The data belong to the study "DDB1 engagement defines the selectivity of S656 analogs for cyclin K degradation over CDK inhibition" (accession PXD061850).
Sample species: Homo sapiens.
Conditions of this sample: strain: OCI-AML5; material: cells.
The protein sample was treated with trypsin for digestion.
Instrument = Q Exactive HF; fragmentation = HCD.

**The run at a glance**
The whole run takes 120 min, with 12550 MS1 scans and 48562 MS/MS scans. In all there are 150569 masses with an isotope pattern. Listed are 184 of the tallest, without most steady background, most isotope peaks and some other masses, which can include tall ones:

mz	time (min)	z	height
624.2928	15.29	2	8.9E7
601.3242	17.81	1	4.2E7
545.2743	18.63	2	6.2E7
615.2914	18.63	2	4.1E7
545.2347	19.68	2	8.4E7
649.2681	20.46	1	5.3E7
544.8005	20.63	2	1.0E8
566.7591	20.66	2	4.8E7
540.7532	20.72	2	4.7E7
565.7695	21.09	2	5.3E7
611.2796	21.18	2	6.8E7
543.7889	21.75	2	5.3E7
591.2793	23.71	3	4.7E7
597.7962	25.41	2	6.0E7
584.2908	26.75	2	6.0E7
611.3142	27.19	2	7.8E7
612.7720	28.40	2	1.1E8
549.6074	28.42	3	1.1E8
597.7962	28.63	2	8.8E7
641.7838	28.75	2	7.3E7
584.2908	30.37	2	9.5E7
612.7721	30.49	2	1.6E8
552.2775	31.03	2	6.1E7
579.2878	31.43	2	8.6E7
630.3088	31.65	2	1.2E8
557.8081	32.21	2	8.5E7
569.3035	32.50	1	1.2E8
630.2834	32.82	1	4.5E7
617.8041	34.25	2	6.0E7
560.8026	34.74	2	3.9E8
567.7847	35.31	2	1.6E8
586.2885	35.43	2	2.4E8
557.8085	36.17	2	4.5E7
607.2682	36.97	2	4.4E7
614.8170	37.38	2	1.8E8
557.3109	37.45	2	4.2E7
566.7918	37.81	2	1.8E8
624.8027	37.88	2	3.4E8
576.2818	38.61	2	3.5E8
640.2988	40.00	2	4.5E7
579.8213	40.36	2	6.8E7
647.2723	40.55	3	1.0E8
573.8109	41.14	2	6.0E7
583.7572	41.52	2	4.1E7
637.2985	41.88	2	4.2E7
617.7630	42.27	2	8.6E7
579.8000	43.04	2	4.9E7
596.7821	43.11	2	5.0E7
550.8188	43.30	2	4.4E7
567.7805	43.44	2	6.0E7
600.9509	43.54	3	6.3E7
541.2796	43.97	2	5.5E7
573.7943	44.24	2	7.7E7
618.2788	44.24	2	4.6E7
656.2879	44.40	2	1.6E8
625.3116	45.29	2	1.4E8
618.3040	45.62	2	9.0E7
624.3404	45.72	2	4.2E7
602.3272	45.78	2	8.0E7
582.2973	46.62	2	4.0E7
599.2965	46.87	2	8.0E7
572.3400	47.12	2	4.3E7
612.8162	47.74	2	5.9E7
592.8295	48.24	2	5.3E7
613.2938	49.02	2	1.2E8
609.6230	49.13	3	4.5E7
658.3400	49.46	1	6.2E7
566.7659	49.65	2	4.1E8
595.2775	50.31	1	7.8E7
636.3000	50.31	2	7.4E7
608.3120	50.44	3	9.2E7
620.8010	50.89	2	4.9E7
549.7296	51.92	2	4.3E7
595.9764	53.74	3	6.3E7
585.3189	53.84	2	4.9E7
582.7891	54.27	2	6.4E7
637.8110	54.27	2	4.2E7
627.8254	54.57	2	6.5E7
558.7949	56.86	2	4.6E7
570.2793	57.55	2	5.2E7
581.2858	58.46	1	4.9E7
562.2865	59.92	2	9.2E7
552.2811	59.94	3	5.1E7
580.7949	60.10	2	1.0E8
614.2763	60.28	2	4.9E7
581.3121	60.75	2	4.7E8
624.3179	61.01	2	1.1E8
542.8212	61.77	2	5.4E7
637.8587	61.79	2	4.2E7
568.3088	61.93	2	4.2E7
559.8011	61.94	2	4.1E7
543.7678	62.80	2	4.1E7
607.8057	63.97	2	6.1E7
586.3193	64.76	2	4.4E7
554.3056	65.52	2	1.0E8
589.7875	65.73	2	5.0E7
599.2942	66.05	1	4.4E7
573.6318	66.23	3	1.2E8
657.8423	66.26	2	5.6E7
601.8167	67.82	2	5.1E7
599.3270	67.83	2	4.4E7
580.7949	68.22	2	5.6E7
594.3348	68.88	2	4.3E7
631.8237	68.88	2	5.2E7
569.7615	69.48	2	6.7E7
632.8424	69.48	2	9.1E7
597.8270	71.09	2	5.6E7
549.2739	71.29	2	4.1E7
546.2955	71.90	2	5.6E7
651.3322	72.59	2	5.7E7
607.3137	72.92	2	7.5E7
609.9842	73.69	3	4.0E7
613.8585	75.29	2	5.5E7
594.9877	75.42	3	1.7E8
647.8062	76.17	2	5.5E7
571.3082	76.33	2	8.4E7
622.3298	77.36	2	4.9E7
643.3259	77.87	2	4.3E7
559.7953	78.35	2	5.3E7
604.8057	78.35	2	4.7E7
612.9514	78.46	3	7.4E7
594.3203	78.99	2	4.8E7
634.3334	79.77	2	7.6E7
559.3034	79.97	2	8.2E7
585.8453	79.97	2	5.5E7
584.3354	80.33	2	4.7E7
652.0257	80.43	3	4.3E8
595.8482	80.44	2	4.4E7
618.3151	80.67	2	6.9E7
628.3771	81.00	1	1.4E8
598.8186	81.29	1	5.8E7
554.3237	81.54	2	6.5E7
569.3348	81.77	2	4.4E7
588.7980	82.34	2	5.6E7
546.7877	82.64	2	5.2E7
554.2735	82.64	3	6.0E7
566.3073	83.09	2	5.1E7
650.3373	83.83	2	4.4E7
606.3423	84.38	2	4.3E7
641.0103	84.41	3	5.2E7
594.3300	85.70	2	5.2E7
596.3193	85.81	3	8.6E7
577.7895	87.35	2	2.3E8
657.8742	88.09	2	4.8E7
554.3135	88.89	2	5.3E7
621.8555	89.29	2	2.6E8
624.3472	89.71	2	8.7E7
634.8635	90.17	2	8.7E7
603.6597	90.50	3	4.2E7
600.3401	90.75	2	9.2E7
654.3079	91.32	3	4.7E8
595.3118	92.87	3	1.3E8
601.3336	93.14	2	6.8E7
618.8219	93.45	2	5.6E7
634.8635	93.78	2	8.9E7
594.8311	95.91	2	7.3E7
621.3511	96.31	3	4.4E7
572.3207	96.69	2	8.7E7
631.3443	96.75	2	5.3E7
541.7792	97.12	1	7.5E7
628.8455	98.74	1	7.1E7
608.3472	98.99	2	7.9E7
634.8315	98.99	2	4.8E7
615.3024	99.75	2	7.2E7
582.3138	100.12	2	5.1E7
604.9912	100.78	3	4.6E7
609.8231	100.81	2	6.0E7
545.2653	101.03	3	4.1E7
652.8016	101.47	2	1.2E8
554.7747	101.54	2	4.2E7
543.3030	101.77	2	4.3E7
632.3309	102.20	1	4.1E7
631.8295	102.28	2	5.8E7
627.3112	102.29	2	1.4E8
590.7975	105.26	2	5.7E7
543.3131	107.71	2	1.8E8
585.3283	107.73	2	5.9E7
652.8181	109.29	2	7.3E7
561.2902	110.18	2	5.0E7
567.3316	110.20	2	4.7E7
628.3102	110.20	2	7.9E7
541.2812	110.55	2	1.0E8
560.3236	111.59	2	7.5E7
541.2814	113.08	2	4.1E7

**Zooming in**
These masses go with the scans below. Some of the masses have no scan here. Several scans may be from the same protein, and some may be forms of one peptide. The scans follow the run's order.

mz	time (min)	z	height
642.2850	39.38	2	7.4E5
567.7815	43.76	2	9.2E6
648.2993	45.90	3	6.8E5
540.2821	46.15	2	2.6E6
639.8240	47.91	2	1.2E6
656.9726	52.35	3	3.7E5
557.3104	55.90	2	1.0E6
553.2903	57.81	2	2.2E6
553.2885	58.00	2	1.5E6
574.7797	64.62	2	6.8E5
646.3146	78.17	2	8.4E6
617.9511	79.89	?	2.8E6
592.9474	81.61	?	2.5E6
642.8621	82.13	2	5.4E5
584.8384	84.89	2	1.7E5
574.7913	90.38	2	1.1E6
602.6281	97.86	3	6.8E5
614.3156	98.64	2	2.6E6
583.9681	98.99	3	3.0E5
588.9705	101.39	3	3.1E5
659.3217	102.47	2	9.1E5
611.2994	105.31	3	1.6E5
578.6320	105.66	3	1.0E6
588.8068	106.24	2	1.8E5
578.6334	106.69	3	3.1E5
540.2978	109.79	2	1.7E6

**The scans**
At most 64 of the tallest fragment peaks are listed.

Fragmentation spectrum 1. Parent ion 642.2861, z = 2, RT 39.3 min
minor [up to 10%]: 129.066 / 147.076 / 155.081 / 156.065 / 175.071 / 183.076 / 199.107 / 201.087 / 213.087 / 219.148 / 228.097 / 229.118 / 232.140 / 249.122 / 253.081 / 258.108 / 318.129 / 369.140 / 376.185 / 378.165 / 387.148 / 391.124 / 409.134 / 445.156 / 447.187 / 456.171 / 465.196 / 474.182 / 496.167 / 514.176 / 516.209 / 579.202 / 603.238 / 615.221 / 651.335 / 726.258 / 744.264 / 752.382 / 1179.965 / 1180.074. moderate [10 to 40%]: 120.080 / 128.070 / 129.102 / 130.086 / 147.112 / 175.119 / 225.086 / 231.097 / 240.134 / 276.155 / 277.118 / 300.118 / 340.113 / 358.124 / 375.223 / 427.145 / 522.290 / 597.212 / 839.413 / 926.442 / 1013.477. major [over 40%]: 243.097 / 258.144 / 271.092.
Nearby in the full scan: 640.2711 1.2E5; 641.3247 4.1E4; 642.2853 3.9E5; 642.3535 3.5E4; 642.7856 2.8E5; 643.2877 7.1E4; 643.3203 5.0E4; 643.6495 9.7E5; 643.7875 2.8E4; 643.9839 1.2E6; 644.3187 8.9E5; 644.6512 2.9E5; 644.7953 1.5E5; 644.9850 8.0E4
Possible identities:
1) (+26)-EDSSSTEFVEK	90%
Assignments: 120.080 (imm F), 128.070 (a1), 129.102 (y1-18), 130.086 (y1-17), 147.076 (int(SS-28)), 147.112 (y1), 156.065 (b1), 175.071 (int(SS)), 213.087 (int(TE-18)), 229.118 (int(VE)), 231.097 (int(TE)), 243.097 (a2), 249.122 (int(EF-28)), 253.081 (b2-18), 258.144 (y2-18), 271.092 (b2), 276.155 (y2), 277.118 (int(EF)), 300.118 (int(STE-18)), 318.129 (int(STE)), 340.113 (b3-18), 358.124 (b3), 375.223 (y3), 376.185 (int(EFV)), 378.165 (int(TEF)), 427.145 (b4-18), 445.156 (b4), 465.196 (int(STEF)), 514.176 (b5-18), 522.290 (y4), 615.221 (b6-18), 651.335 (y5), 744.264 (b7-18), 752.382 (y6), 839.413 (y7), 926.442 (y8), 1013.477 (y9)

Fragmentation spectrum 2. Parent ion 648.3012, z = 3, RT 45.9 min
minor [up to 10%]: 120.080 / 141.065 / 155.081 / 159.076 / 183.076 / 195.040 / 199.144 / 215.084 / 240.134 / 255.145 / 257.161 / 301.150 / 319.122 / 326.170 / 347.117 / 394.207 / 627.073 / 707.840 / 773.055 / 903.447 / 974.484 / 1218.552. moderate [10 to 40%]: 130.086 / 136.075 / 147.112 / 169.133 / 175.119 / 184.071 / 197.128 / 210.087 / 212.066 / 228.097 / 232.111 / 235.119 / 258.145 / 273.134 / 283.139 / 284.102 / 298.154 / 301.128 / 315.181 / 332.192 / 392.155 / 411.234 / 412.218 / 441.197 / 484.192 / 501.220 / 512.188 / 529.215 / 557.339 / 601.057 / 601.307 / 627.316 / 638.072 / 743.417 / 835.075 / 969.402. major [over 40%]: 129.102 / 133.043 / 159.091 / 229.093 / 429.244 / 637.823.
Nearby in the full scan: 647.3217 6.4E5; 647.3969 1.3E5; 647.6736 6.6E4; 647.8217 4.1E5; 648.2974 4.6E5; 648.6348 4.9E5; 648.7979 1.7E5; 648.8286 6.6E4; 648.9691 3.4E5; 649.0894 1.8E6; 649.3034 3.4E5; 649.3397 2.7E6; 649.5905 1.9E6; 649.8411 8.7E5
Possible identities:
1) NNYHPVEDAC(cam)WKPGQK	99%
Assignments: 129.102 (y1-18), 130.086 (y1-17), 133.043 (imm C(cam)), 136.075 (imm Y), 147.112 (y1), 159.091 (imm W), 212.066 (b2-17), 229.093 (b2), 257.161 (y2-18), 258.145 (y2-17), 283.139 (int(PGQ)), 326.170 (int(PVE)), 332.192 (y3), 392.155 (b3), 411.234 (y4-18), 412.218 (y4-17), 429.244 (y4), 441.197 (int(PVED)), 501.220 (a4), 512.188 (b4-17), 529.215 (b4), 557.339 (y5), 707.840 (y12(2+)), 743.417 (y6), 903.447 (y7), 969.402 (b8), 974.484 (y8), 1218.552 (y10)

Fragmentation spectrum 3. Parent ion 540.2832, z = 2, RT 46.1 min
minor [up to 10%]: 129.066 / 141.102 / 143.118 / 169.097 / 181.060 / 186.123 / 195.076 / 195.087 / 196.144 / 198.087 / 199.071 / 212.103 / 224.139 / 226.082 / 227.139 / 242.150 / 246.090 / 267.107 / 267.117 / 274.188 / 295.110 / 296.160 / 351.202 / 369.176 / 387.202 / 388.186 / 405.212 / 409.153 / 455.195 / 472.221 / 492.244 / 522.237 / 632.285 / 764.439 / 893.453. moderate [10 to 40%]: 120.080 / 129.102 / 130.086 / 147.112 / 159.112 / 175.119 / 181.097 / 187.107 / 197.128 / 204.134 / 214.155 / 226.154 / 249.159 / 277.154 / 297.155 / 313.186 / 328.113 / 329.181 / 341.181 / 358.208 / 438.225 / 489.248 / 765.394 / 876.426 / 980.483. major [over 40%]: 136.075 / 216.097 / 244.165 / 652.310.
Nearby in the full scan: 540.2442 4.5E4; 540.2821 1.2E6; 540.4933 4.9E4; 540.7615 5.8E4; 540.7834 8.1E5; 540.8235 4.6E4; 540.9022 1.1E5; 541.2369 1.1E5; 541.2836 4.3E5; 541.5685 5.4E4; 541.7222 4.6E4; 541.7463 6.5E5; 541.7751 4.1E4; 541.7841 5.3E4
Possible identities:
1) VSQLYMNPK	99%
Assignments: 129.102 (y1-18), 130.086 (y1-17), 136.075 (imm Y), 147.112 (y1), 159.112 (a2), 169.097 (b2-18), 187.107 (b2), 198.087 (int(SQ-18)), 212.103 (int(NP)), 214.155 (int(QL-28)), 216.097 (int(SQ)), 226.154 (y2-18), 227.139 (y2-17), 242.150 (int(QL)), 244.165 (y2), 246.090 (int(MN)), 249.159 (int(LY-28)), 267.117 (int(YM-28)), 277.154 (int(LY)), 295.110 (int(YM)), 297.155 (b3-18), 329.181 (int(SQL)), 341.181 (y3-17), 358.208 (y3), 405.212 (int(QLY)), 409.153 (int(YMN)), 472.221 (y4-17), 489.248 (y4), 492.244 (int(SQLY)), 522.237 (int(LYMN)), 652.310 (y5), 765.394 (y6), 876.426 (y7-17), 893.453 (y7), 980.483 (y8)

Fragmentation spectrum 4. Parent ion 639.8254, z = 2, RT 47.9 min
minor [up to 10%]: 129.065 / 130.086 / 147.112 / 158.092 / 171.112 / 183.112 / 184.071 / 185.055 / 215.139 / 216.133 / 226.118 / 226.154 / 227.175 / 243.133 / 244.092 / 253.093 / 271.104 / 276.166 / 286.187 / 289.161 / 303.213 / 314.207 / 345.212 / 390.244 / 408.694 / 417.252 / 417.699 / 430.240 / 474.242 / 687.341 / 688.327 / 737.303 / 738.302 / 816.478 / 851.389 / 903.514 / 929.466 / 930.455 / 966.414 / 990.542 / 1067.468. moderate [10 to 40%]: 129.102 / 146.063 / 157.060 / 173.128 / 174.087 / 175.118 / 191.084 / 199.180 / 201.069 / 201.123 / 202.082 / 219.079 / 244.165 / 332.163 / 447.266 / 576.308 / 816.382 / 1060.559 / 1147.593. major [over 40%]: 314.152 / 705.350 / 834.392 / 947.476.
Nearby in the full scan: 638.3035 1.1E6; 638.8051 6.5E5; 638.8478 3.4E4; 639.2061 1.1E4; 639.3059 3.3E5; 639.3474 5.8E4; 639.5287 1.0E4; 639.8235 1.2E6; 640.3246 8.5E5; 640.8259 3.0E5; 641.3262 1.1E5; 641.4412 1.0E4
Possible identities:
1) MSLIEEEGSKR	90%
Assignments: 158.092 (y1-17), 173.128 (int(SL-28)), 175.118 (y1), 183.112 (int(SL-18)), 191.084 (a2), 199.180 (int(LI-28)), 201.069 (b2-18), 201.123 (int(SL)), 215.139 (int(IE-28)), 216.133 (int(SK)), 219.079 (b2), 227.175 (int(LI)), 243.133 (int(IE)), 286.187 (y2-17), 303.213 (y2), 314.152 (b3-18), 314.207 (int(SLI)), 332.163 (b3), 390.244 (y3), 408.694 (y7-18(2+)), 417.699 (y7(2+)), 430.240 (y4-17), 447.266 (y4), 474.242 (y8(2+)), 576.308 (y5), 687.341 (y6-18), 688.327 (y6-17), 705.350 (y6), 816.382 (y7-18), 834.392 (y7), 929.466 (y8-18), 930.455 (y8-17), 947.476 (y8), 1060.559 (y9), 1147.593 (y10)
Further peaks fit a co-eluting peptide: NSSSSGTSLLTPK [z=2] - 147.112 (y1), 202.082 (b2), 244.165 (y2), 345.212 (y3), 816.478 (y8), 903.514 (y9), 990.542 (y10)

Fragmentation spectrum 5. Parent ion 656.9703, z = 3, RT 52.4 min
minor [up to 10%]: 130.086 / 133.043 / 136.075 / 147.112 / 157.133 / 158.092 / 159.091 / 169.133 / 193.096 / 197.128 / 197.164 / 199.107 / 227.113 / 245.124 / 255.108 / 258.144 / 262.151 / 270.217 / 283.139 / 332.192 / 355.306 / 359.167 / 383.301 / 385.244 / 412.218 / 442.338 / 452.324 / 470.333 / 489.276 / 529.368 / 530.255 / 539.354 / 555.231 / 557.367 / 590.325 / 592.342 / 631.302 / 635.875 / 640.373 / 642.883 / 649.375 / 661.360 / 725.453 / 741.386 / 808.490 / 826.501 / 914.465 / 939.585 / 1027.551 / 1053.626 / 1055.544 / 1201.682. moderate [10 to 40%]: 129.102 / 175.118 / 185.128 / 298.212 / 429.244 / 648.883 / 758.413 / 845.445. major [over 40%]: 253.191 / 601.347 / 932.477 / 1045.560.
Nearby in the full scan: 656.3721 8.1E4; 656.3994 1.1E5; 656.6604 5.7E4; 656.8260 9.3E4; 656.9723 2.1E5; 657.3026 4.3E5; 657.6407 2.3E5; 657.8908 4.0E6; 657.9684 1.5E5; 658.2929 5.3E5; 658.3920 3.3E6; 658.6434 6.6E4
Possible identities:
1) (+26)-NNYHPVEDAC(cam)WKPGQK	35%
Assignments: 129.102 (y1-18), 130.086 (y1-17), 133.043 (imm C(cam)), 136.075 (imm Y), 147.112 (y1), 159.091 (imm W), 227.113 (a2), 255.108 (b2), 258.144 (y2-17), 332.192 (y3), 412.218 (y4-17), 429.244 (y4), 555.231 (b4)

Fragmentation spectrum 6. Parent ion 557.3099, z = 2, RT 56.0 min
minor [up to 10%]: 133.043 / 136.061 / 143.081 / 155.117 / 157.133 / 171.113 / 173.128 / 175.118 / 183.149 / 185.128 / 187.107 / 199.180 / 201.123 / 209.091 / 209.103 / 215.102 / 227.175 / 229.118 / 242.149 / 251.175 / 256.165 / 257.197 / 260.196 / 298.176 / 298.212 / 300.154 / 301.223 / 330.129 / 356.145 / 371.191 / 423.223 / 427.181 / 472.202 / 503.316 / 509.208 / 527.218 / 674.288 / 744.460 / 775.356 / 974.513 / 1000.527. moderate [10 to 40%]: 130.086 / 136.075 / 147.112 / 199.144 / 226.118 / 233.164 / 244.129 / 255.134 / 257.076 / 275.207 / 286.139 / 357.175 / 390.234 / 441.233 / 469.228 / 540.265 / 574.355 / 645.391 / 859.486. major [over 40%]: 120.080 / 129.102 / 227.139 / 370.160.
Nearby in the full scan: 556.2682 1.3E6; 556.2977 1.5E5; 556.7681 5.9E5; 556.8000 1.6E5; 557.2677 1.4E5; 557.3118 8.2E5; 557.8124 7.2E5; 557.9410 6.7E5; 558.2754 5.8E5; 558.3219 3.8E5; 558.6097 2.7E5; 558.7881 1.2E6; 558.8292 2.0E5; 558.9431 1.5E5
Possible identities:
1) (+26)-IDDVAALDKK	90%
Assignments: 129.102 (y1-18), 130.086 (y1-17), 143.081 (int(AA)), 147.112 (y1), 157.133 (int(AL-28)), 171.113 (int(VA)), 185.128 (int(AL)), 187.107 (int(DV-28)), 201.123 (int(LD-28)), 215.102 (int(DV)), 227.139 (a2), 229.118 (int(LD)), 242.149 (int(VAA)), 244.129 (int(DK)), 255.134 (b2), 256.165 (int(AAL)), 257.197 (y2-18), 275.207 (y2), 286.139 (int(DVA)), 300.154 (int(ALD)), 330.129 (int(DDV)), 357.175 (int(DVAA)), 370.160 (b3), 371.191 (int(AALD)), 390.234 (y3), 441.233 (a4), 469.228 (b4), 503.316 (y4), 540.265 (b5), 574.355 (y5), 645.391 (y6), 744.460 (y7), 859.486 (y8), 974.513 (y9)

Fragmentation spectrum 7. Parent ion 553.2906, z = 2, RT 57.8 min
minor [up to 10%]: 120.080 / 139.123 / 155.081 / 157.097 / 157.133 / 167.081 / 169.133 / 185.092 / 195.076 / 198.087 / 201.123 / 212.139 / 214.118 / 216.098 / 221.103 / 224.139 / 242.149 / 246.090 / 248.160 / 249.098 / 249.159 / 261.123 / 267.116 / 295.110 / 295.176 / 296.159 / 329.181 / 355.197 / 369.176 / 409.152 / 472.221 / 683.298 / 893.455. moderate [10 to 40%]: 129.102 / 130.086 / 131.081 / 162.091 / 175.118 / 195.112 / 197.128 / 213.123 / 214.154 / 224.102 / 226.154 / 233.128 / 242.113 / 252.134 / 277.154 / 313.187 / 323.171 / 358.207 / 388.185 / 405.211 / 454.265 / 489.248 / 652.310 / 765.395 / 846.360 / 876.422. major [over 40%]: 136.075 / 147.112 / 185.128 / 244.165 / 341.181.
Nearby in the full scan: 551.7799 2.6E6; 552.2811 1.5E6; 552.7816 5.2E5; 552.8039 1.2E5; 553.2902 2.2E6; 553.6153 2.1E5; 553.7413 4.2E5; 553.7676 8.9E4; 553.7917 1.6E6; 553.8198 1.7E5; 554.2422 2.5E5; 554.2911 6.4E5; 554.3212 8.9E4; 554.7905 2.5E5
Relative to scan 3, this peptide measures about 26.01 Da heavier. The peaks in common include that scan's y1, y2, y3, y4, y5, y6 and y7. Moved by the same mass: that scan's b2 to 213.123.
Possible identities:
1) (+26)-VSQLYMNPK	90%
Assignments: 129.102 (y1-18), 130.086 (y1-17), 136.075 (imm Y), 147.112 (y1), 185.128 (a2), 195.112 (b2-18), 198.087 (int(SQ-18)), 213.123 (b2), 214.154 (int(QL-28)), 216.098 (int(SQ)), 226.154 (y2-18), 242.149 (int(QL)), 244.165 (y2), 246.090 (int(MN)), 249.159 (int(LY-28)), 267.116 (int(YM-28)), 277.154 (int(LY)), 295.110 (int(YM)), 313.187 (a3), 323.171 (b3-18), 329.181 (int(SQL)), 341.181 (b3), 358.207 (y3), 405.211 (int(QLY)), 409.152 (int(YMN)), 454.265 (b4), 472.221 (y4-17), 489.248 (y4), 652.310 (y5), 765.395 (y6), 876.422 (y7-17), 893.455 (y7)

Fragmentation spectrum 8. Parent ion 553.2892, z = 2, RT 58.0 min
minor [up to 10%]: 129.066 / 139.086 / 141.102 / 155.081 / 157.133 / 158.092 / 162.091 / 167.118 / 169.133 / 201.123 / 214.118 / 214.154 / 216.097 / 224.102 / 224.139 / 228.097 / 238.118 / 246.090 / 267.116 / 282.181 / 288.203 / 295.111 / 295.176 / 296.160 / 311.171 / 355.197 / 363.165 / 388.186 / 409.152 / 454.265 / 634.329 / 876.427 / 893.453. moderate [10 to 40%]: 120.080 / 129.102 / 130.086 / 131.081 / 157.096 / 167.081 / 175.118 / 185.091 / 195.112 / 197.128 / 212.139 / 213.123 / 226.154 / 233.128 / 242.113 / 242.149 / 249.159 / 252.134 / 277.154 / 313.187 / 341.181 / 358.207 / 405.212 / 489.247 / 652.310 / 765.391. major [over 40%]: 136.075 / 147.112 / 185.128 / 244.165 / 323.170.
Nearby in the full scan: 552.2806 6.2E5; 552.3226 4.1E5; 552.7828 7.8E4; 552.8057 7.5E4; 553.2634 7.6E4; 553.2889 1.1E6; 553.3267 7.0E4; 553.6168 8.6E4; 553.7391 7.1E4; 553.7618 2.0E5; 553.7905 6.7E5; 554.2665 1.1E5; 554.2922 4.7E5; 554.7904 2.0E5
The same precursor as scan 7 and at about the same time. Recurring here: scan 7's b4, y1, y2, y3, y4, y5, y6 and y7.
Possible identities:
1) (+26)-VSQLYMNPK	90%
Assignments: 129.102 (y1-18), 130.086 (y1-17), 136.075 (imm Y), 147.112 (y1), 185.128 (a2), 195.112 (b2-18), 213.123 (b2), 214.154 (int(QL-28)), 216.097 (int(SQ)), 226.154 (y2-18), 242.149 (int(QL)), 244.165 (y2), 246.090 (int(MN)), 249.159 (int(LY-28)), 267.116 (int(YM-28)), 277.154 (int(LY)), 295.111 (int(YM)), 313.187 (a3), 323.170 (b3-18), 341.181 (b3), 358.207 (y3), 405.212 (int(QLY)), 409.152 (int(YMN)), 454.265 (b4), 489.247 (y4), 652.310 (y5), 765.391 (y6), 876.427 (y7-17), 893.453 (y7)

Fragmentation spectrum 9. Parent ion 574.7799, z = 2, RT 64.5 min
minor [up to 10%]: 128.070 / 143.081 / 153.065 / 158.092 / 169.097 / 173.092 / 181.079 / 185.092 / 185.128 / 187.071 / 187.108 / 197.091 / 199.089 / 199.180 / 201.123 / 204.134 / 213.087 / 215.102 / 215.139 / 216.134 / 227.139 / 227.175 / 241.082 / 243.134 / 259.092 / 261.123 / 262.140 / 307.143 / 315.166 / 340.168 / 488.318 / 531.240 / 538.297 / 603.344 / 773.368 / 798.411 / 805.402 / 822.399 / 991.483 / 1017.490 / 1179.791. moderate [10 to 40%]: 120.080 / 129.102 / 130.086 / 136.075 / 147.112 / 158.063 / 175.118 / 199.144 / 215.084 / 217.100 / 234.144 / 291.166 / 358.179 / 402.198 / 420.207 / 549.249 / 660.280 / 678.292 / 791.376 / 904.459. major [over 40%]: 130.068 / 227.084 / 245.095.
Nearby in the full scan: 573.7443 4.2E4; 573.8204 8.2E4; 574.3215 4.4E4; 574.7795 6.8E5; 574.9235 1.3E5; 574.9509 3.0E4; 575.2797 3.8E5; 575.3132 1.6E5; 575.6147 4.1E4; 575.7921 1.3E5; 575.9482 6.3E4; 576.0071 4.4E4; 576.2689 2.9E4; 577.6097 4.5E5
Possible identities:
1) (+26)-MSLIEEEGSK	90%
Assignments: 129.102 (y1-18), 130.068 (a1), 130.086 (y1-17), 147.112 (y1), 158.063 (b1), 187.071 (int(EG)), 199.180 (int(LI-28)), 201.123 (int(SL)), 215.139 (int(IE-28)), 216.134 (y2-18), 217.100 (a2), 227.084 (b2-18), 227.175 (int(LI)), 234.144 (y2), 241.082 (int(EE-18)), 243.134 (int(IE)), 245.095 (b2), 259.092 (int(EE)), 291.166 (y3), 340.168 (b3-18), 358.179 (b3), 402.198 (y4-18), 420.207 (y4), 531.240 (y5-18), 549.249 (y5), 660.280 (y6-18), 678.292 (y6), 773.368 (y7-18), 791.376 (y7), 904.459 (y8), 991.483 (y9)

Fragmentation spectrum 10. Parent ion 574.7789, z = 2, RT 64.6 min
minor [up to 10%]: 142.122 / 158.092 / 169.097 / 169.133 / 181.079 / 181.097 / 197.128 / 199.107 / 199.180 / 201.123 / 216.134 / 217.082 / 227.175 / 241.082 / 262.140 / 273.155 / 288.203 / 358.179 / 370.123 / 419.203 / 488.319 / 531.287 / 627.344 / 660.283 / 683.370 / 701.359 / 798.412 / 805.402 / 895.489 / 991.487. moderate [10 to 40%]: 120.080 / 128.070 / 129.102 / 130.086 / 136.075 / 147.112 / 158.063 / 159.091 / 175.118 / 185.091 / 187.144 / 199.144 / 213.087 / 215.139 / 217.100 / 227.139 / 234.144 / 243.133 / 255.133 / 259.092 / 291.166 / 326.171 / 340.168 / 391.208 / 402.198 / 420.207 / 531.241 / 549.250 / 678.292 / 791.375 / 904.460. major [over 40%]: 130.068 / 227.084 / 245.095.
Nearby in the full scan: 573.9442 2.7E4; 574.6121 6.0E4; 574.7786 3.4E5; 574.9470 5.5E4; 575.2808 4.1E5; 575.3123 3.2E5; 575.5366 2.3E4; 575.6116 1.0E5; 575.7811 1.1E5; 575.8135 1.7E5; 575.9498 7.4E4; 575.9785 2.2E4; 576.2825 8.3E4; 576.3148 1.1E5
Same precursor as scan 9 and at about the same time. Shared peaks include scan 9's y2, y3, y4, y5, y6, y7, y8 and y9.
Possible identities:
1) (+26)-MSLIEEEGSK	90%
Assignments: 129.102 (y1-18), 130.068 (a1), 130.086 (y1-17), 147.112 (y1), 158.063 (b1), 199.180 (int(LI-28)), 201.123 (int(SL)), 215.139 (int(IE-28)), 216.134 (y2-18), 217.100 (a2), 227.084 (b2-18), 227.175 (int(LI)), 234.144 (y2), 241.082 (int(EE-18)), 243.133 (int(IE)), 245.095 (b2), 259.092 (int(EE)), 273.155 (y3-18), 291.166 (y3), 340.168 (b3-18), 358.179 (b3), 402.198 (y4-18), 420.207 (y4), 531.241 (y5-18), 549.250 (y5), 660.283 (y6-18), 678.292 (y6), 791.375 (y7), 904.460 (y8), 991.487 (y9)

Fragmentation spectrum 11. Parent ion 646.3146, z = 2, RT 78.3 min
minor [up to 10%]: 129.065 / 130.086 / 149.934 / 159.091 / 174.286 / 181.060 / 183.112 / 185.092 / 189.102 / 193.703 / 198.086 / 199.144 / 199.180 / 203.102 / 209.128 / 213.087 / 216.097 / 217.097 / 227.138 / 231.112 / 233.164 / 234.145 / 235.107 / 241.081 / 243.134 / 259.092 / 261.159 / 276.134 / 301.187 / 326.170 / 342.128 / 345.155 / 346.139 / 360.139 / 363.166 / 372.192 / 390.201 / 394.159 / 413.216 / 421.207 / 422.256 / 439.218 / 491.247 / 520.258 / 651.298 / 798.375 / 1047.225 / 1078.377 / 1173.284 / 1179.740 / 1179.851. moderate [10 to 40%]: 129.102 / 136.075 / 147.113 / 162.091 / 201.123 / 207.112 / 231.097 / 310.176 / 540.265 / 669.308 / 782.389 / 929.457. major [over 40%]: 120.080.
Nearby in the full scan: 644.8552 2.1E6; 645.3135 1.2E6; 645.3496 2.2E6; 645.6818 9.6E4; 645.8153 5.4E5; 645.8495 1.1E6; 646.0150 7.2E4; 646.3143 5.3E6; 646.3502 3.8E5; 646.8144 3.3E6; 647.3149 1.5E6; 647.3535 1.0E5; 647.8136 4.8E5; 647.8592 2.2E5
Possible identities:
1) FSQFLETEYK	99%
Assignments: 120.080 (imm F), 129.102 (y1-18), 130.086 (y1-17), 136.075 (imm Y), 147.113 (y1), 198.086 (int(SQ-18)), 203.102 (int(ET-28)), 207.112 (a2), 213.087 (int(ET-18)), 216.097 (int(SQ)), 217.097 (b2-18), 231.097 (int(ET)), 233.164 (int(FL-28)), 235.107 (b2), 243.134 (int(LE)), 261.159 (int(FL)), 276.134 (int(QF)), 310.176 (y2), 342.128 (int(ETE-18)), 345.155 (b3-18), 346.139 (b3-17), 360.139 (int(ETE)), 363.166 (b3), 372.192 (int(FLE-18)), 390.201 (int(FLE)), 394.159 (int(TEY)), 421.207 (y3-18), 439.218 (y3), 491.247 (int(FLET)), 520.258 (y8-18(2+)), 540.265 (y4), 651.298 (y5-18), 669.308 (y5), 782.389 (y6), 929.457 (y7)

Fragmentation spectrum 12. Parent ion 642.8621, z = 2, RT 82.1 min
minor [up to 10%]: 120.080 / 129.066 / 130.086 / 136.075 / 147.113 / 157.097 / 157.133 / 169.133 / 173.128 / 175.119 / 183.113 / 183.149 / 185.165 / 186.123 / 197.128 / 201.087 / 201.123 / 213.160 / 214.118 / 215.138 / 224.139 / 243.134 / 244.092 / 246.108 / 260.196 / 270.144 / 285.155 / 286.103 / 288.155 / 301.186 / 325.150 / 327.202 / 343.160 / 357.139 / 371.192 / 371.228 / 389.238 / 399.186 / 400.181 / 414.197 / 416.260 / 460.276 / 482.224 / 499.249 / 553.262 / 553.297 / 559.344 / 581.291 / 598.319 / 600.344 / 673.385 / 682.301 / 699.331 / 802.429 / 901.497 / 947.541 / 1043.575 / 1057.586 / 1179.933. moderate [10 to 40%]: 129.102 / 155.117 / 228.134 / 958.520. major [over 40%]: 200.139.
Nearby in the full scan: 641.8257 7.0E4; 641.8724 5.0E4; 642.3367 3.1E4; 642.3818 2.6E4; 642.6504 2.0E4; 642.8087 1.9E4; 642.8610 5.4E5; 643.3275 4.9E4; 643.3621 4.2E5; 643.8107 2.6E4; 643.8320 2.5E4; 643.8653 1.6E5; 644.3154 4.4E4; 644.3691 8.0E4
Possible identities:
1) (cam)-GIVGVENVAELK	70%
Assignments: 129.102 (y1-18), 130.086 (y1-17), 147.113 (y1), 157.097 (int(VG)), 185.165 (int(IV-28)), 186.123 (int(NV-28)), 200.139 (a2), 201.087 (int(AE)), 213.160 (int(IV)), 214.118 (int(NV)), 215.138 (int(EL-28)), 228.134 (b2), 243.134 (int(EL)), 244.092 (int(EN)), 260.196 (y2), 285.155 (int(NVA)), 325.150 (int(VEN-18)), 327.202 (b3), 343.160 (int(VEN)), 371.228 (y3-18), 389.238 (y3), 400.181 (int(GVEN)), 414.197 (int(ENVA)), 460.276 (y4), 559.344 (y5), 673.385 (y6), 802.429 (y7), 901.497 (y8), 958.520 (y9), 1057.586 (y10)

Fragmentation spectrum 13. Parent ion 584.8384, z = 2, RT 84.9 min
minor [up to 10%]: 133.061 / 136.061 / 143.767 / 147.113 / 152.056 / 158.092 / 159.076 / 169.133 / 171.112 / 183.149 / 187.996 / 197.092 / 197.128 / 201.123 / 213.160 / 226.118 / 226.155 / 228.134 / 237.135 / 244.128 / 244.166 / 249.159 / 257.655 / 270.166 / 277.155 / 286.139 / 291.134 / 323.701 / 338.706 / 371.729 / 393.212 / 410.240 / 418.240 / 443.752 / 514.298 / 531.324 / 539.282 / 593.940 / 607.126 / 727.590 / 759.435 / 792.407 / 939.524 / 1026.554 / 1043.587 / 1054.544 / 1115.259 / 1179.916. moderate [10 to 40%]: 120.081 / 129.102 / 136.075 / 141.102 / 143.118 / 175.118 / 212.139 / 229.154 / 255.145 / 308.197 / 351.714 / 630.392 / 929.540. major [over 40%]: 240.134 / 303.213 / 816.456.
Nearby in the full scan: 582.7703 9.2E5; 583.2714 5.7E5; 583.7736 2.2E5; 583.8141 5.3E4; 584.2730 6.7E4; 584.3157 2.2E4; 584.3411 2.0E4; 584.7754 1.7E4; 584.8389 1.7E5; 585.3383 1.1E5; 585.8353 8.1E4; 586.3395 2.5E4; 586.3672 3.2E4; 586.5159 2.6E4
Possible identities:
1) (+26)-VNIGEVLDKR	90%
Assignments: 143.118 (int(IG-28)), 158.092 (y1-17), 171.112 (int(IG)), 175.118 (y1), 212.139 (a2), 213.160 (int(VL)), 228.134 (int(NI)), 240.134 (b2), 244.128 (int(DK)), 286.139 (int(GEV)), 303.213 (y2), 393.212 (b4-17), 410.240 (b4), 418.240 (y3), 514.298 (y4-17), 531.324 (y4), 539.282 (b5), 630.392 (y5), 759.435 (y6), 816.456 (y7), 929.540 (y8), 1026.554 (y9-17), 1043.587 (y9)

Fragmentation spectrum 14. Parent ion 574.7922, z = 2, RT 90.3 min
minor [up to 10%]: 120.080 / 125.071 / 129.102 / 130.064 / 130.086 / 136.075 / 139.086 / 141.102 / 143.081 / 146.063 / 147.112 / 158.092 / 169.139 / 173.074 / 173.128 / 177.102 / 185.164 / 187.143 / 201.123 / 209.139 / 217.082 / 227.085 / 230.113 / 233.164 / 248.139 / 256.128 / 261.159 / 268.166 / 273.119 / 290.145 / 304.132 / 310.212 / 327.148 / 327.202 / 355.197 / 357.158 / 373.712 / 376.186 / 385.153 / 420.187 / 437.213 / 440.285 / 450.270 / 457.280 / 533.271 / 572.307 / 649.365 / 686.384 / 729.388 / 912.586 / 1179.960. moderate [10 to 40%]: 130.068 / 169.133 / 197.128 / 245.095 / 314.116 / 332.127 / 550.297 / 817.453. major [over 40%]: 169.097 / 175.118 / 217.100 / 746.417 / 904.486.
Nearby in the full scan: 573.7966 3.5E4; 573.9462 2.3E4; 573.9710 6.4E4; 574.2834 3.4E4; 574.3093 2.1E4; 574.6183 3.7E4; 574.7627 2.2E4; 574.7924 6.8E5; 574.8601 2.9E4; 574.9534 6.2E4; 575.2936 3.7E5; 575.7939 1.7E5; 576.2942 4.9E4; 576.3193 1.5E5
Possible identities:
1) (+26)-SMSAPVIFDR	85%
Assignments: 120.080 (imm F), 141.102 (int(AP-28)), 158.092 (y1-17), 169.097 (int(AP)), 169.133 (int(PV-28)), 175.118 (y1), 197.128 (int(PV)), 217.100 (a2), 227.085 (b2-18), 233.164 (int(IF-28)), 245.095 (b2), 256.128 (int(SAP)), 261.159 (int(IF)), 268.166 (int(APV)), 273.119 (y2-17), 290.145 (y2), 304.132 (a3), 310.212 (int(PVI)), 314.116 (b3-18), 332.127 (b3), 355.197 (int(SAPV)), 373.712 (y6(2+)), 376.186 (int(IFD)), 385.153 (b4-18), 420.187 (y3-17), 437.213 (y3), 457.280 (int(PVIF)), 533.271 (y4-17), 550.297 (y4), 572.307 (int(PVIFD)), 649.365 (y5), 729.388 (y6-17), 746.417 (y6), 817.453 (y7), 904.486 (y8)

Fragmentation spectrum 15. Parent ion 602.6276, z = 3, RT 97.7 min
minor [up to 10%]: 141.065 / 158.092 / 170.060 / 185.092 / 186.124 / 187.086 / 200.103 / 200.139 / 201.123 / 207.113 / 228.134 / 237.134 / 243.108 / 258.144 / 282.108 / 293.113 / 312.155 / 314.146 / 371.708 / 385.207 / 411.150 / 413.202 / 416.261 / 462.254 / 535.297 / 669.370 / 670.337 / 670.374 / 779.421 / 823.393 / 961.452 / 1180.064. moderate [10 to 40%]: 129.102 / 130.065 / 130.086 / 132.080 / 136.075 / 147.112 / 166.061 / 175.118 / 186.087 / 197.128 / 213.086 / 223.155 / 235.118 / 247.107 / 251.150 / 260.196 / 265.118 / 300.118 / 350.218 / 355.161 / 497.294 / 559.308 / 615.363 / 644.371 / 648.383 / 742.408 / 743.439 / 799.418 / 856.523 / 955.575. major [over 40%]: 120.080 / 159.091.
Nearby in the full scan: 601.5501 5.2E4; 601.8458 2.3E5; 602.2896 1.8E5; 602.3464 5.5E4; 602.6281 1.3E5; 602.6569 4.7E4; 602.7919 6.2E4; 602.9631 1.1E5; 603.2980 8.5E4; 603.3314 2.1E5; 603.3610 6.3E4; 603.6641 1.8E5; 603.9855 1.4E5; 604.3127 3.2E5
Possible identities:
1) EYAQNIWNVEPSDLK	90%
Assignments: 129.102 (y1-18), 130.086 (y1-17), 136.075 (imm Y), 147.112 (y1), 159.091 (imm W), 260.196 (y2), 265.118 (a2), 282.108 (int(PSD-18)), 293.113 (b2), 300.118 (int(PSD)), 314.146 (int(AQN)), 385.207 (y7-18(2+)), 413.202 (int(VEPS)), 462.254 (y4), 559.308 (y5), 670.337 (y6-18)
Further peaks fit a co-eluting peptide: ANIVHLMLSSPEQIQK [z=3] - 186.087 (b2), 535.297 (b5), 648.383 (b6), 742.408 (y6), 779.421 (b7)

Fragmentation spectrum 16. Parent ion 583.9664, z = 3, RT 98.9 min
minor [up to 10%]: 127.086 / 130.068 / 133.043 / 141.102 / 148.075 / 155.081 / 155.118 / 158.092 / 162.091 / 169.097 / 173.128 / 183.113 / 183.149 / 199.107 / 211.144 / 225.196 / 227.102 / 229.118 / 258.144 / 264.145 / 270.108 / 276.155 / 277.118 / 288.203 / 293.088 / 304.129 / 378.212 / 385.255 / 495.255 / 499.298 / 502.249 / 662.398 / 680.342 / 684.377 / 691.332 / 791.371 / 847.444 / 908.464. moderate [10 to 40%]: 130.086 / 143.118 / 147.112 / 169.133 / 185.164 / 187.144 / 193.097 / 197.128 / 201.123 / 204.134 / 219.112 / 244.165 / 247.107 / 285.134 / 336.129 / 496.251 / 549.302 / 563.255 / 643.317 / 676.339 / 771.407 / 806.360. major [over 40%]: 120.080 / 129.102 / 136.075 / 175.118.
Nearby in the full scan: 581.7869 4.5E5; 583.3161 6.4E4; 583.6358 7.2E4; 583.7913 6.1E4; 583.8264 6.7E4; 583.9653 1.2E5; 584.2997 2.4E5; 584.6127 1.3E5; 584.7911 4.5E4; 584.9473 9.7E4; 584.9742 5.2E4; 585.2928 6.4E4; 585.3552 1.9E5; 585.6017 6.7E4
Possible identities:
1) (+26)-SRPEFM(ox)LPVHFYGK	35%
Assignments: 120.080 (imm F), 129.102 (y1-18), 130.086 (y1-17), 136.075 (imm Y), 147.112 (y1), 204.134 (y2), 496.251 (b4), 643.317 (b5), 847.444 (y7)

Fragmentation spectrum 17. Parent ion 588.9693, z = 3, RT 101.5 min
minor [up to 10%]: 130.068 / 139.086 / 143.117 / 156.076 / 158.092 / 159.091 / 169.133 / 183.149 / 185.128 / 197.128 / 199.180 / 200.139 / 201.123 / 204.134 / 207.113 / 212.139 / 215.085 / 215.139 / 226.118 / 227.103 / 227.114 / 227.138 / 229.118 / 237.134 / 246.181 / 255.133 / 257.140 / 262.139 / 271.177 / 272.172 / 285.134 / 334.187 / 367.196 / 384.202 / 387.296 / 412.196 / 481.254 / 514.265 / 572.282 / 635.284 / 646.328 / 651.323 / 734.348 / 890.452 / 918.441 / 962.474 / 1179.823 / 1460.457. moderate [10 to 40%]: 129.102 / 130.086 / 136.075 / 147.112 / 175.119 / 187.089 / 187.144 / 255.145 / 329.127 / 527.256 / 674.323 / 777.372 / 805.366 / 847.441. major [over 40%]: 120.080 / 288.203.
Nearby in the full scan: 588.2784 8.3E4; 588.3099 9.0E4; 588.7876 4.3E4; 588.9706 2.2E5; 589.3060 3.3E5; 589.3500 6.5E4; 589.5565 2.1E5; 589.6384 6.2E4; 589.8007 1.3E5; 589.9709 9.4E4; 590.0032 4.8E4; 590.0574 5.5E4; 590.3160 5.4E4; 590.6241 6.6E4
Possible identities:
1) SRPE(cam)FMLPVHFYGK	30%
2) (cam)-SRPEFMLPVHFYGK	20%
Too few site-determining ions to place the modification firmly.
Assignments, assuming the first: 120.080 (imm F), 129.102 (y1-18), 130.086 (y1-17), 136.075 (imm Y), 147.112 (y1), 204.134 (y2), 227.114 (b2-17), 334.187 (int(PVH)), 367.196 (y3), 384.202 (int(VHF)), 481.254 (int(PVHF)), 514.265 (y4), 527.256 (b4), 646.328 (a5), 651.323 (y5), 674.323 (b5), 777.372 (a6), 805.366 (b6), 847.441 (y7), 890.452 (a7), 918.441 (b7)

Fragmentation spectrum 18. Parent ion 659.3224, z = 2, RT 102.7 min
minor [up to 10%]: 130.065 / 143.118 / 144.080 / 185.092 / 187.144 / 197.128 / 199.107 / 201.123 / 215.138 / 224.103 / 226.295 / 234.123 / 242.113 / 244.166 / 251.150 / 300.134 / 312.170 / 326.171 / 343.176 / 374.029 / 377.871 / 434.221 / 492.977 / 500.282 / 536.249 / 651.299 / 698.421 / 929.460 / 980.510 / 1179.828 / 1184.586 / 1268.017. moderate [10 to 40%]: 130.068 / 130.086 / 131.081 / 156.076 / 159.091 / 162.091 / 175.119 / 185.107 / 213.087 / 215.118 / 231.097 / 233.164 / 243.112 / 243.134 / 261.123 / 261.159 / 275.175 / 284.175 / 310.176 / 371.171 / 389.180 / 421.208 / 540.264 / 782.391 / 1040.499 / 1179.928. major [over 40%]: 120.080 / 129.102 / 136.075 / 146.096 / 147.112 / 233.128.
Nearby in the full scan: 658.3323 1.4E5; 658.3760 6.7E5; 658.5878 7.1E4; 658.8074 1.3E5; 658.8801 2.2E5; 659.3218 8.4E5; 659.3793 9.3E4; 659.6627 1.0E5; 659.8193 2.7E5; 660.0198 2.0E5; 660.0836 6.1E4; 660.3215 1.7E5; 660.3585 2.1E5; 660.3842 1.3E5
Against scan 11, this peptide measures about 26.02 Da heavier. Recurring here: scan 11's y1, y2, y4, y6 and y7. Shifted by that mass: scan 11's b2 to 261.123, b3 to 389.180.
Possible identities:
1) (+26)-FSQFLETEYK	85%
Assignments: 120.080 (imm F), 129.102 (y1-18), 130.086 (y1-17), 136.075 (imm Y), 146.096 (a1), 147.112 (y1), 213.087 (int(ET-18)), 215.138 (int(LE-28)), 231.097 (int(ET)), 233.128 (a2), 233.164 (int(FL-28)), 243.112 (b2-18), 243.134 (int(LE)), 261.123 (b2), 261.159 (int(FL)), 310.176 (y2), 371.171 (b3-18), 389.180 (b3), 421.208 (y3-18), 536.249 (b4), 540.264 (y4), 651.299 (y5-18), 782.391 (y6), 929.460 (y7), 1040.499 (y8-17)

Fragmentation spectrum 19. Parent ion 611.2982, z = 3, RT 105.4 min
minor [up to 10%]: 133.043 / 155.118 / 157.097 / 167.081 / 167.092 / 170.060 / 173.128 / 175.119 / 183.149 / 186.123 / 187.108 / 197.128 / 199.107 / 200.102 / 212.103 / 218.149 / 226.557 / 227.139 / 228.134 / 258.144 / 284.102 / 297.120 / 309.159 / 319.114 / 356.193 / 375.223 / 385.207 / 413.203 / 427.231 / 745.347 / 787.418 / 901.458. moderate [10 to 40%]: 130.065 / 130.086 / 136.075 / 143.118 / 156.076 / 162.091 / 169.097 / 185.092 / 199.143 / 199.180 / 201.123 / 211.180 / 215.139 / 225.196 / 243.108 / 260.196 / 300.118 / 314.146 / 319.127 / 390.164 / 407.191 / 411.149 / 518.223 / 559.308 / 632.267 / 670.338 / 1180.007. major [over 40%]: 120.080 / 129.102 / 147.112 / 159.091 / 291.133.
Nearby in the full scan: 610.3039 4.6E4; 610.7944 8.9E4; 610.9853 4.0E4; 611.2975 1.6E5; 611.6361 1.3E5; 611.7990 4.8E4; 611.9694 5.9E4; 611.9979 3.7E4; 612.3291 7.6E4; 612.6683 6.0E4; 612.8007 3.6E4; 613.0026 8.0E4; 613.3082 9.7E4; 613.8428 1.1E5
Against scan 15, this peptide measures about 26.01 Da heavier. Shared peaks include scan 15's y1, y2 and y5. Moved by the same mass: that scan's b2 to 319.127.
Possible identities:
1) (+26)-EYAQNIWNVEPSDLK	90%
Assignments: 129.102 (y1-18), 130.086 (y1-17), 136.075 (imm Y), 147.112 (y1), 157.097 (int(PS-28)), 159.091 (imm W), 167.081 (int(PS-18)), 185.092 (int(PS)), 200.102 (int(AQ)), 228.134 (int(NI)), 243.108 (int(QN)), 260.196 (y2), 291.133 (a2), 300.118 (int(PSD)), 314.146 (int(AQN)), 319.127 (b2), 356.193 (int(QNI)), 375.223 (y3), 385.207 (y7-18(2+)), 390.164 (b3), 413.203 (int(VEPS)), 427.231 (int(AQNI)), 518.223 (b4), 559.308 (y5), 632.267 (b5), 670.338 (y6-18), 745.347 (b6), 787.418 (y7), 901.458 (y8)

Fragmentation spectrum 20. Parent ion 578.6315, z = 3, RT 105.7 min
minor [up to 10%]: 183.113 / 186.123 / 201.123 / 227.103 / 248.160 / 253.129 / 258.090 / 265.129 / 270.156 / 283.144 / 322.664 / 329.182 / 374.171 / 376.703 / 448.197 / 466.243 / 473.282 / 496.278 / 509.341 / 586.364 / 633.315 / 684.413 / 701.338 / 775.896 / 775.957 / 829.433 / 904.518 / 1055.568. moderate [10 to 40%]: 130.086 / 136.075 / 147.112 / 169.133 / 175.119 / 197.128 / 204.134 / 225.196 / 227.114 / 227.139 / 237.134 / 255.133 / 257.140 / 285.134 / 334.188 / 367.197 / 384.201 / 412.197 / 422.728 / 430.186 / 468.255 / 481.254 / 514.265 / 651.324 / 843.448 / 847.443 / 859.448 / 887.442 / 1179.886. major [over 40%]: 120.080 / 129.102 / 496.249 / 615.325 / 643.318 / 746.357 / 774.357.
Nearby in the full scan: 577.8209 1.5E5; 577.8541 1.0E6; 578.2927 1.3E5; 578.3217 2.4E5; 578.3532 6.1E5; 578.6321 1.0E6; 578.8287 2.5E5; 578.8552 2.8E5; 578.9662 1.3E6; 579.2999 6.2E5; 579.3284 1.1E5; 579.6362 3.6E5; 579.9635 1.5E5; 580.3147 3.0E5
Possible identities:
1) (+26)-SRPEFMLPVHFYGK	85%
Assignments: 120.080 (imm F), 129.102 (y1-18), 130.086 (y1-17), 136.075 (imm Y), 147.112 (y1), 169.133 (int(PV-28)), 186.123 (y2-18), 197.128 (int(PV)), 204.134 (y2), 227.103 (int(PE)), 237.134 (int(VH)), 253.129 (b2-17), 257.140 (int(HF-28)), 270.156 (b2), 285.134 (int(HF)), 334.188 (int(PVH)), 367.197 (y3), 374.171 (int(PEF)), 384.201 (int(VHF)), 448.197 (int(HFY)), 468.255 (a4), 481.254 (int(PVHF)), 496.249 (b4), 514.265 (y4), 615.325 (a5), 643.318 (b5), 651.324 (y5), 701.338 (int(PVHFYG)), 774.357 (b6), 847.443 (y7), 859.448 (a7), 887.442 (b7)

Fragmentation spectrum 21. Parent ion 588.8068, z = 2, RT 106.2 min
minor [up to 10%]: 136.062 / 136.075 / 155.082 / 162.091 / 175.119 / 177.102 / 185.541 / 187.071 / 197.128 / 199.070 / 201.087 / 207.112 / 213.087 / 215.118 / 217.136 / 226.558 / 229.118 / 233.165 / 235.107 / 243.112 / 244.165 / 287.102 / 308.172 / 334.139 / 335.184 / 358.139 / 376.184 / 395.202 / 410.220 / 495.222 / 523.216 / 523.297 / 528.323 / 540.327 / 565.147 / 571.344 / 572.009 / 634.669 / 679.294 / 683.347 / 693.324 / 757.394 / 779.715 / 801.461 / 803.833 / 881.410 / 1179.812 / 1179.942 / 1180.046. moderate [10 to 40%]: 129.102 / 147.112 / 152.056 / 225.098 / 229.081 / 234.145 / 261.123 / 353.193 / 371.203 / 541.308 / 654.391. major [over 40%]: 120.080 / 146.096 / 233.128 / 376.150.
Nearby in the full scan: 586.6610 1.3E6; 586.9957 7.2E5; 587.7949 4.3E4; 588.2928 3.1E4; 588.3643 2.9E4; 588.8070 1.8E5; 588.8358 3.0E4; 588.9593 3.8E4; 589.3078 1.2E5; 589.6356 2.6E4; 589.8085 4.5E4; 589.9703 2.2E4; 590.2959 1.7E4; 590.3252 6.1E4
Possible identities:
1) (+26)-FSDFLGLHSK	90%
Assignments: 120.080 (imm F), 129.102 (y1-18), 146.096 (a1), 147.112 (y1), 225.098 (int(HS)), 233.128 (a2), 234.145 (y2), 243.112 (b2-18), 261.123 (b2), 308.172 (int(GLH)), 353.193 (y3-18), 358.139 (b3-18), 371.203 (y3), 376.150 (b3), 376.184 (int(DFL)), 395.202 (int(GLHS)), 495.222 (a4), 523.216 (b4), 523.297 (y5-18), 541.308 (y5), 654.391 (y6), 693.324 (b6), 801.461 (y7)

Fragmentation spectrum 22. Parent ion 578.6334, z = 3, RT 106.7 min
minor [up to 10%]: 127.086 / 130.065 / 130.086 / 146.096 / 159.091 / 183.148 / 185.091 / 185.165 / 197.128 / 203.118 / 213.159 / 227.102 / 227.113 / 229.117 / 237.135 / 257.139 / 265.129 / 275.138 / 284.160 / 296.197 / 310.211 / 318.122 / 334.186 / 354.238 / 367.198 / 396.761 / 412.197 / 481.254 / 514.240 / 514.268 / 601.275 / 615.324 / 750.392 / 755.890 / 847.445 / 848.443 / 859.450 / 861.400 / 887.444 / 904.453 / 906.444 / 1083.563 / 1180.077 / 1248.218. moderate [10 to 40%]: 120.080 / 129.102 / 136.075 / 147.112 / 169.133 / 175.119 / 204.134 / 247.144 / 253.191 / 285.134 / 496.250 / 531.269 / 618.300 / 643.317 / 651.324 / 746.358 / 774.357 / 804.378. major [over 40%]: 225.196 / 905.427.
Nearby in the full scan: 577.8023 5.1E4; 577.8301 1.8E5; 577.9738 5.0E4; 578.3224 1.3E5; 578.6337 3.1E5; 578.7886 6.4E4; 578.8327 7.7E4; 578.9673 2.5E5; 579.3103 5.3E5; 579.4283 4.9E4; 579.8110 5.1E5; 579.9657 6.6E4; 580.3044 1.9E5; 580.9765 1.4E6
Possible identities:
1) (+26)-SRPEFMLPVHFYGK	30%
Assignments: 120.080 (imm F), 129.102 (y1-18), 130.086 (y1-17), 136.075 (imm Y), 147.112 (y1), 204.134 (y2), 310.211 (int(LPV)), 334.186 (int(PVH)), 367.198 (y3), 481.254 (int(PVHF)), 496.250 (b4), 514.268 (y4), 615.324 (a5), 643.317 (b5), 651.324 (y5), 750.392 (y6), 774.357 (b6), 847.445 (y7), 859.450 (a7), 887.444 (b7), 1083.563 (b9)

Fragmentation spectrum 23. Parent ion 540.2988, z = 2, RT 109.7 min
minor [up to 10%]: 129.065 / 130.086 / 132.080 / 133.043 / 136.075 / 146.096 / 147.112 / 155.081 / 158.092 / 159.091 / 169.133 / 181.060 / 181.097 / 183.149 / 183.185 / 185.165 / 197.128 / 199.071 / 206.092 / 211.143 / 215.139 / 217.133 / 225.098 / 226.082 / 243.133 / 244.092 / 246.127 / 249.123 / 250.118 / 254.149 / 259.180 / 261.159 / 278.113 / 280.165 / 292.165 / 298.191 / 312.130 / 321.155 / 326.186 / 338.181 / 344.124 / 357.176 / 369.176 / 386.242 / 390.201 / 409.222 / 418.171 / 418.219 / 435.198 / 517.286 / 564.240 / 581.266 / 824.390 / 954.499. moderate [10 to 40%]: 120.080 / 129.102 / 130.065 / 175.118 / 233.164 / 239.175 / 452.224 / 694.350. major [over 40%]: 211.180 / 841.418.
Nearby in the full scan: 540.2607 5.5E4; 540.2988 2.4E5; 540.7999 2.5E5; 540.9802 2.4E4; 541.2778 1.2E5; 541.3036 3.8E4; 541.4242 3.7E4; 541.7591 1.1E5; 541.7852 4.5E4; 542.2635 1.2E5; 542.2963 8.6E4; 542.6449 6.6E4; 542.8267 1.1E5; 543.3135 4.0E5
Possible identities:
1) (+26)-VIFLENYR	85%
Assignments: 120.080 (imm F), 136.075 (imm Y), 158.092 (y1-17), 175.118 (y1), 211.180 (a2), 215.139 (int(LE-28)), 226.082 (int(EN-18)), 233.164 (int(IF-28)), 239.175 (b2), 243.133 (int(LE)), 244.092 (int(EN)), 250.118 (int(NY-28)), 261.159 (int(IF)), 278.113 (int(NY)), 321.155 (y2-17), 338.181 (y2), 357.176 (int(LEN)), 386.242 (b3), 390.201 (int(FLE)), 435.198 (y3-17), 452.224 (y3), 564.240 (y4-17), 581.266 (y4), 694.350 (y5), 824.390 (y6-17), 841.418 (y6), 954.499 (y7)

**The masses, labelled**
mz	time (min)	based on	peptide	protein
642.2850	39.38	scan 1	(+26)-EDSSSTEFVEK	SNX2
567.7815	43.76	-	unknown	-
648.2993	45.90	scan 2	NNYHPVEDAC(cam)WKPGQK	LIG1
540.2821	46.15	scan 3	VSQLYMNPK	PYGL
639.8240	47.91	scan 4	MSLIEEEGSKR	PYGL
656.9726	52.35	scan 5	(+26)-NNYHPVEDAC(cam)WKPGQK (only a guess)	LIG1, if the peptide is right
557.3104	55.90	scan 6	(+26)-IDDVAALDKK	PYGL
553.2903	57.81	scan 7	(+26)-VSQLYMNPK	PYGL
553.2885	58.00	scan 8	(+26)-VSQLYMNPK	PYGL
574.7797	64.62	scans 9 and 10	(+26)-MSLIEEEGSK	PYGL
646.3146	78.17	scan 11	FSQFLETEYK	PYGL
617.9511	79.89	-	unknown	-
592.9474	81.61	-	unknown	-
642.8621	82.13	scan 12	(cam)-GIVGVENVAELK (uncertain)	PYGL, if the peptide is right
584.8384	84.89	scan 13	(+26)-VNIGEVLDKR	PRP4K
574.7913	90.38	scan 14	(+26)-SMSAPVIFDR	SNX2
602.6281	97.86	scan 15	EYAQNIWNVEPSDLK	PYGL
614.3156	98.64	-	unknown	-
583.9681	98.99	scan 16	(+26)-SRPEFM(ox)LPVHFYGK (only a guess)	PYGL, if the peptide is right
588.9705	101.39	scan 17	SRPE(cam)FMLPVHFYGK (only a guess)	PYGL, if the peptide is right
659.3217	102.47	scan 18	(+26)-FSQFLETEYK	PYGL
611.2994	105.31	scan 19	(+26)-EYAQNIWNVEPSDLK	PYGL
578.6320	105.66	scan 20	(+26)-SRPEFMLPVHFYGK	PYGL
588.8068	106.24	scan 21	(+26)-FSDFLGLHSK	SNX2
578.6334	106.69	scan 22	(+26)-SRPEFMLPVHFYGK (only a guess)	PYGL, if the peptide is right
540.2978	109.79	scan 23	(+26)-VIFLENYR	PYGL (or a close relative)

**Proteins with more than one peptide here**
- Scans 1, 14 and 21: 3 peptides of Sorting nexin-2 (SNX2, O60749). These scans cover residues 117-126, 184-193 and 224-234 of its 519 residues.
- Scans 3, 4, 6, 7, 8, 9, 10, 11, 15, 18, 19, 20 and 23: 8 peptides of Glycogen phosphorylase, liver form (PYGL, P06737). These scans cover residues 193-206, 429-439, 546-555, 643-650, 716-725, 788-796 and 820-834 of its 847 residues. 1 of the peptides could also come from a close relative. Scans 12, 16, 17 and 22 may belong here too.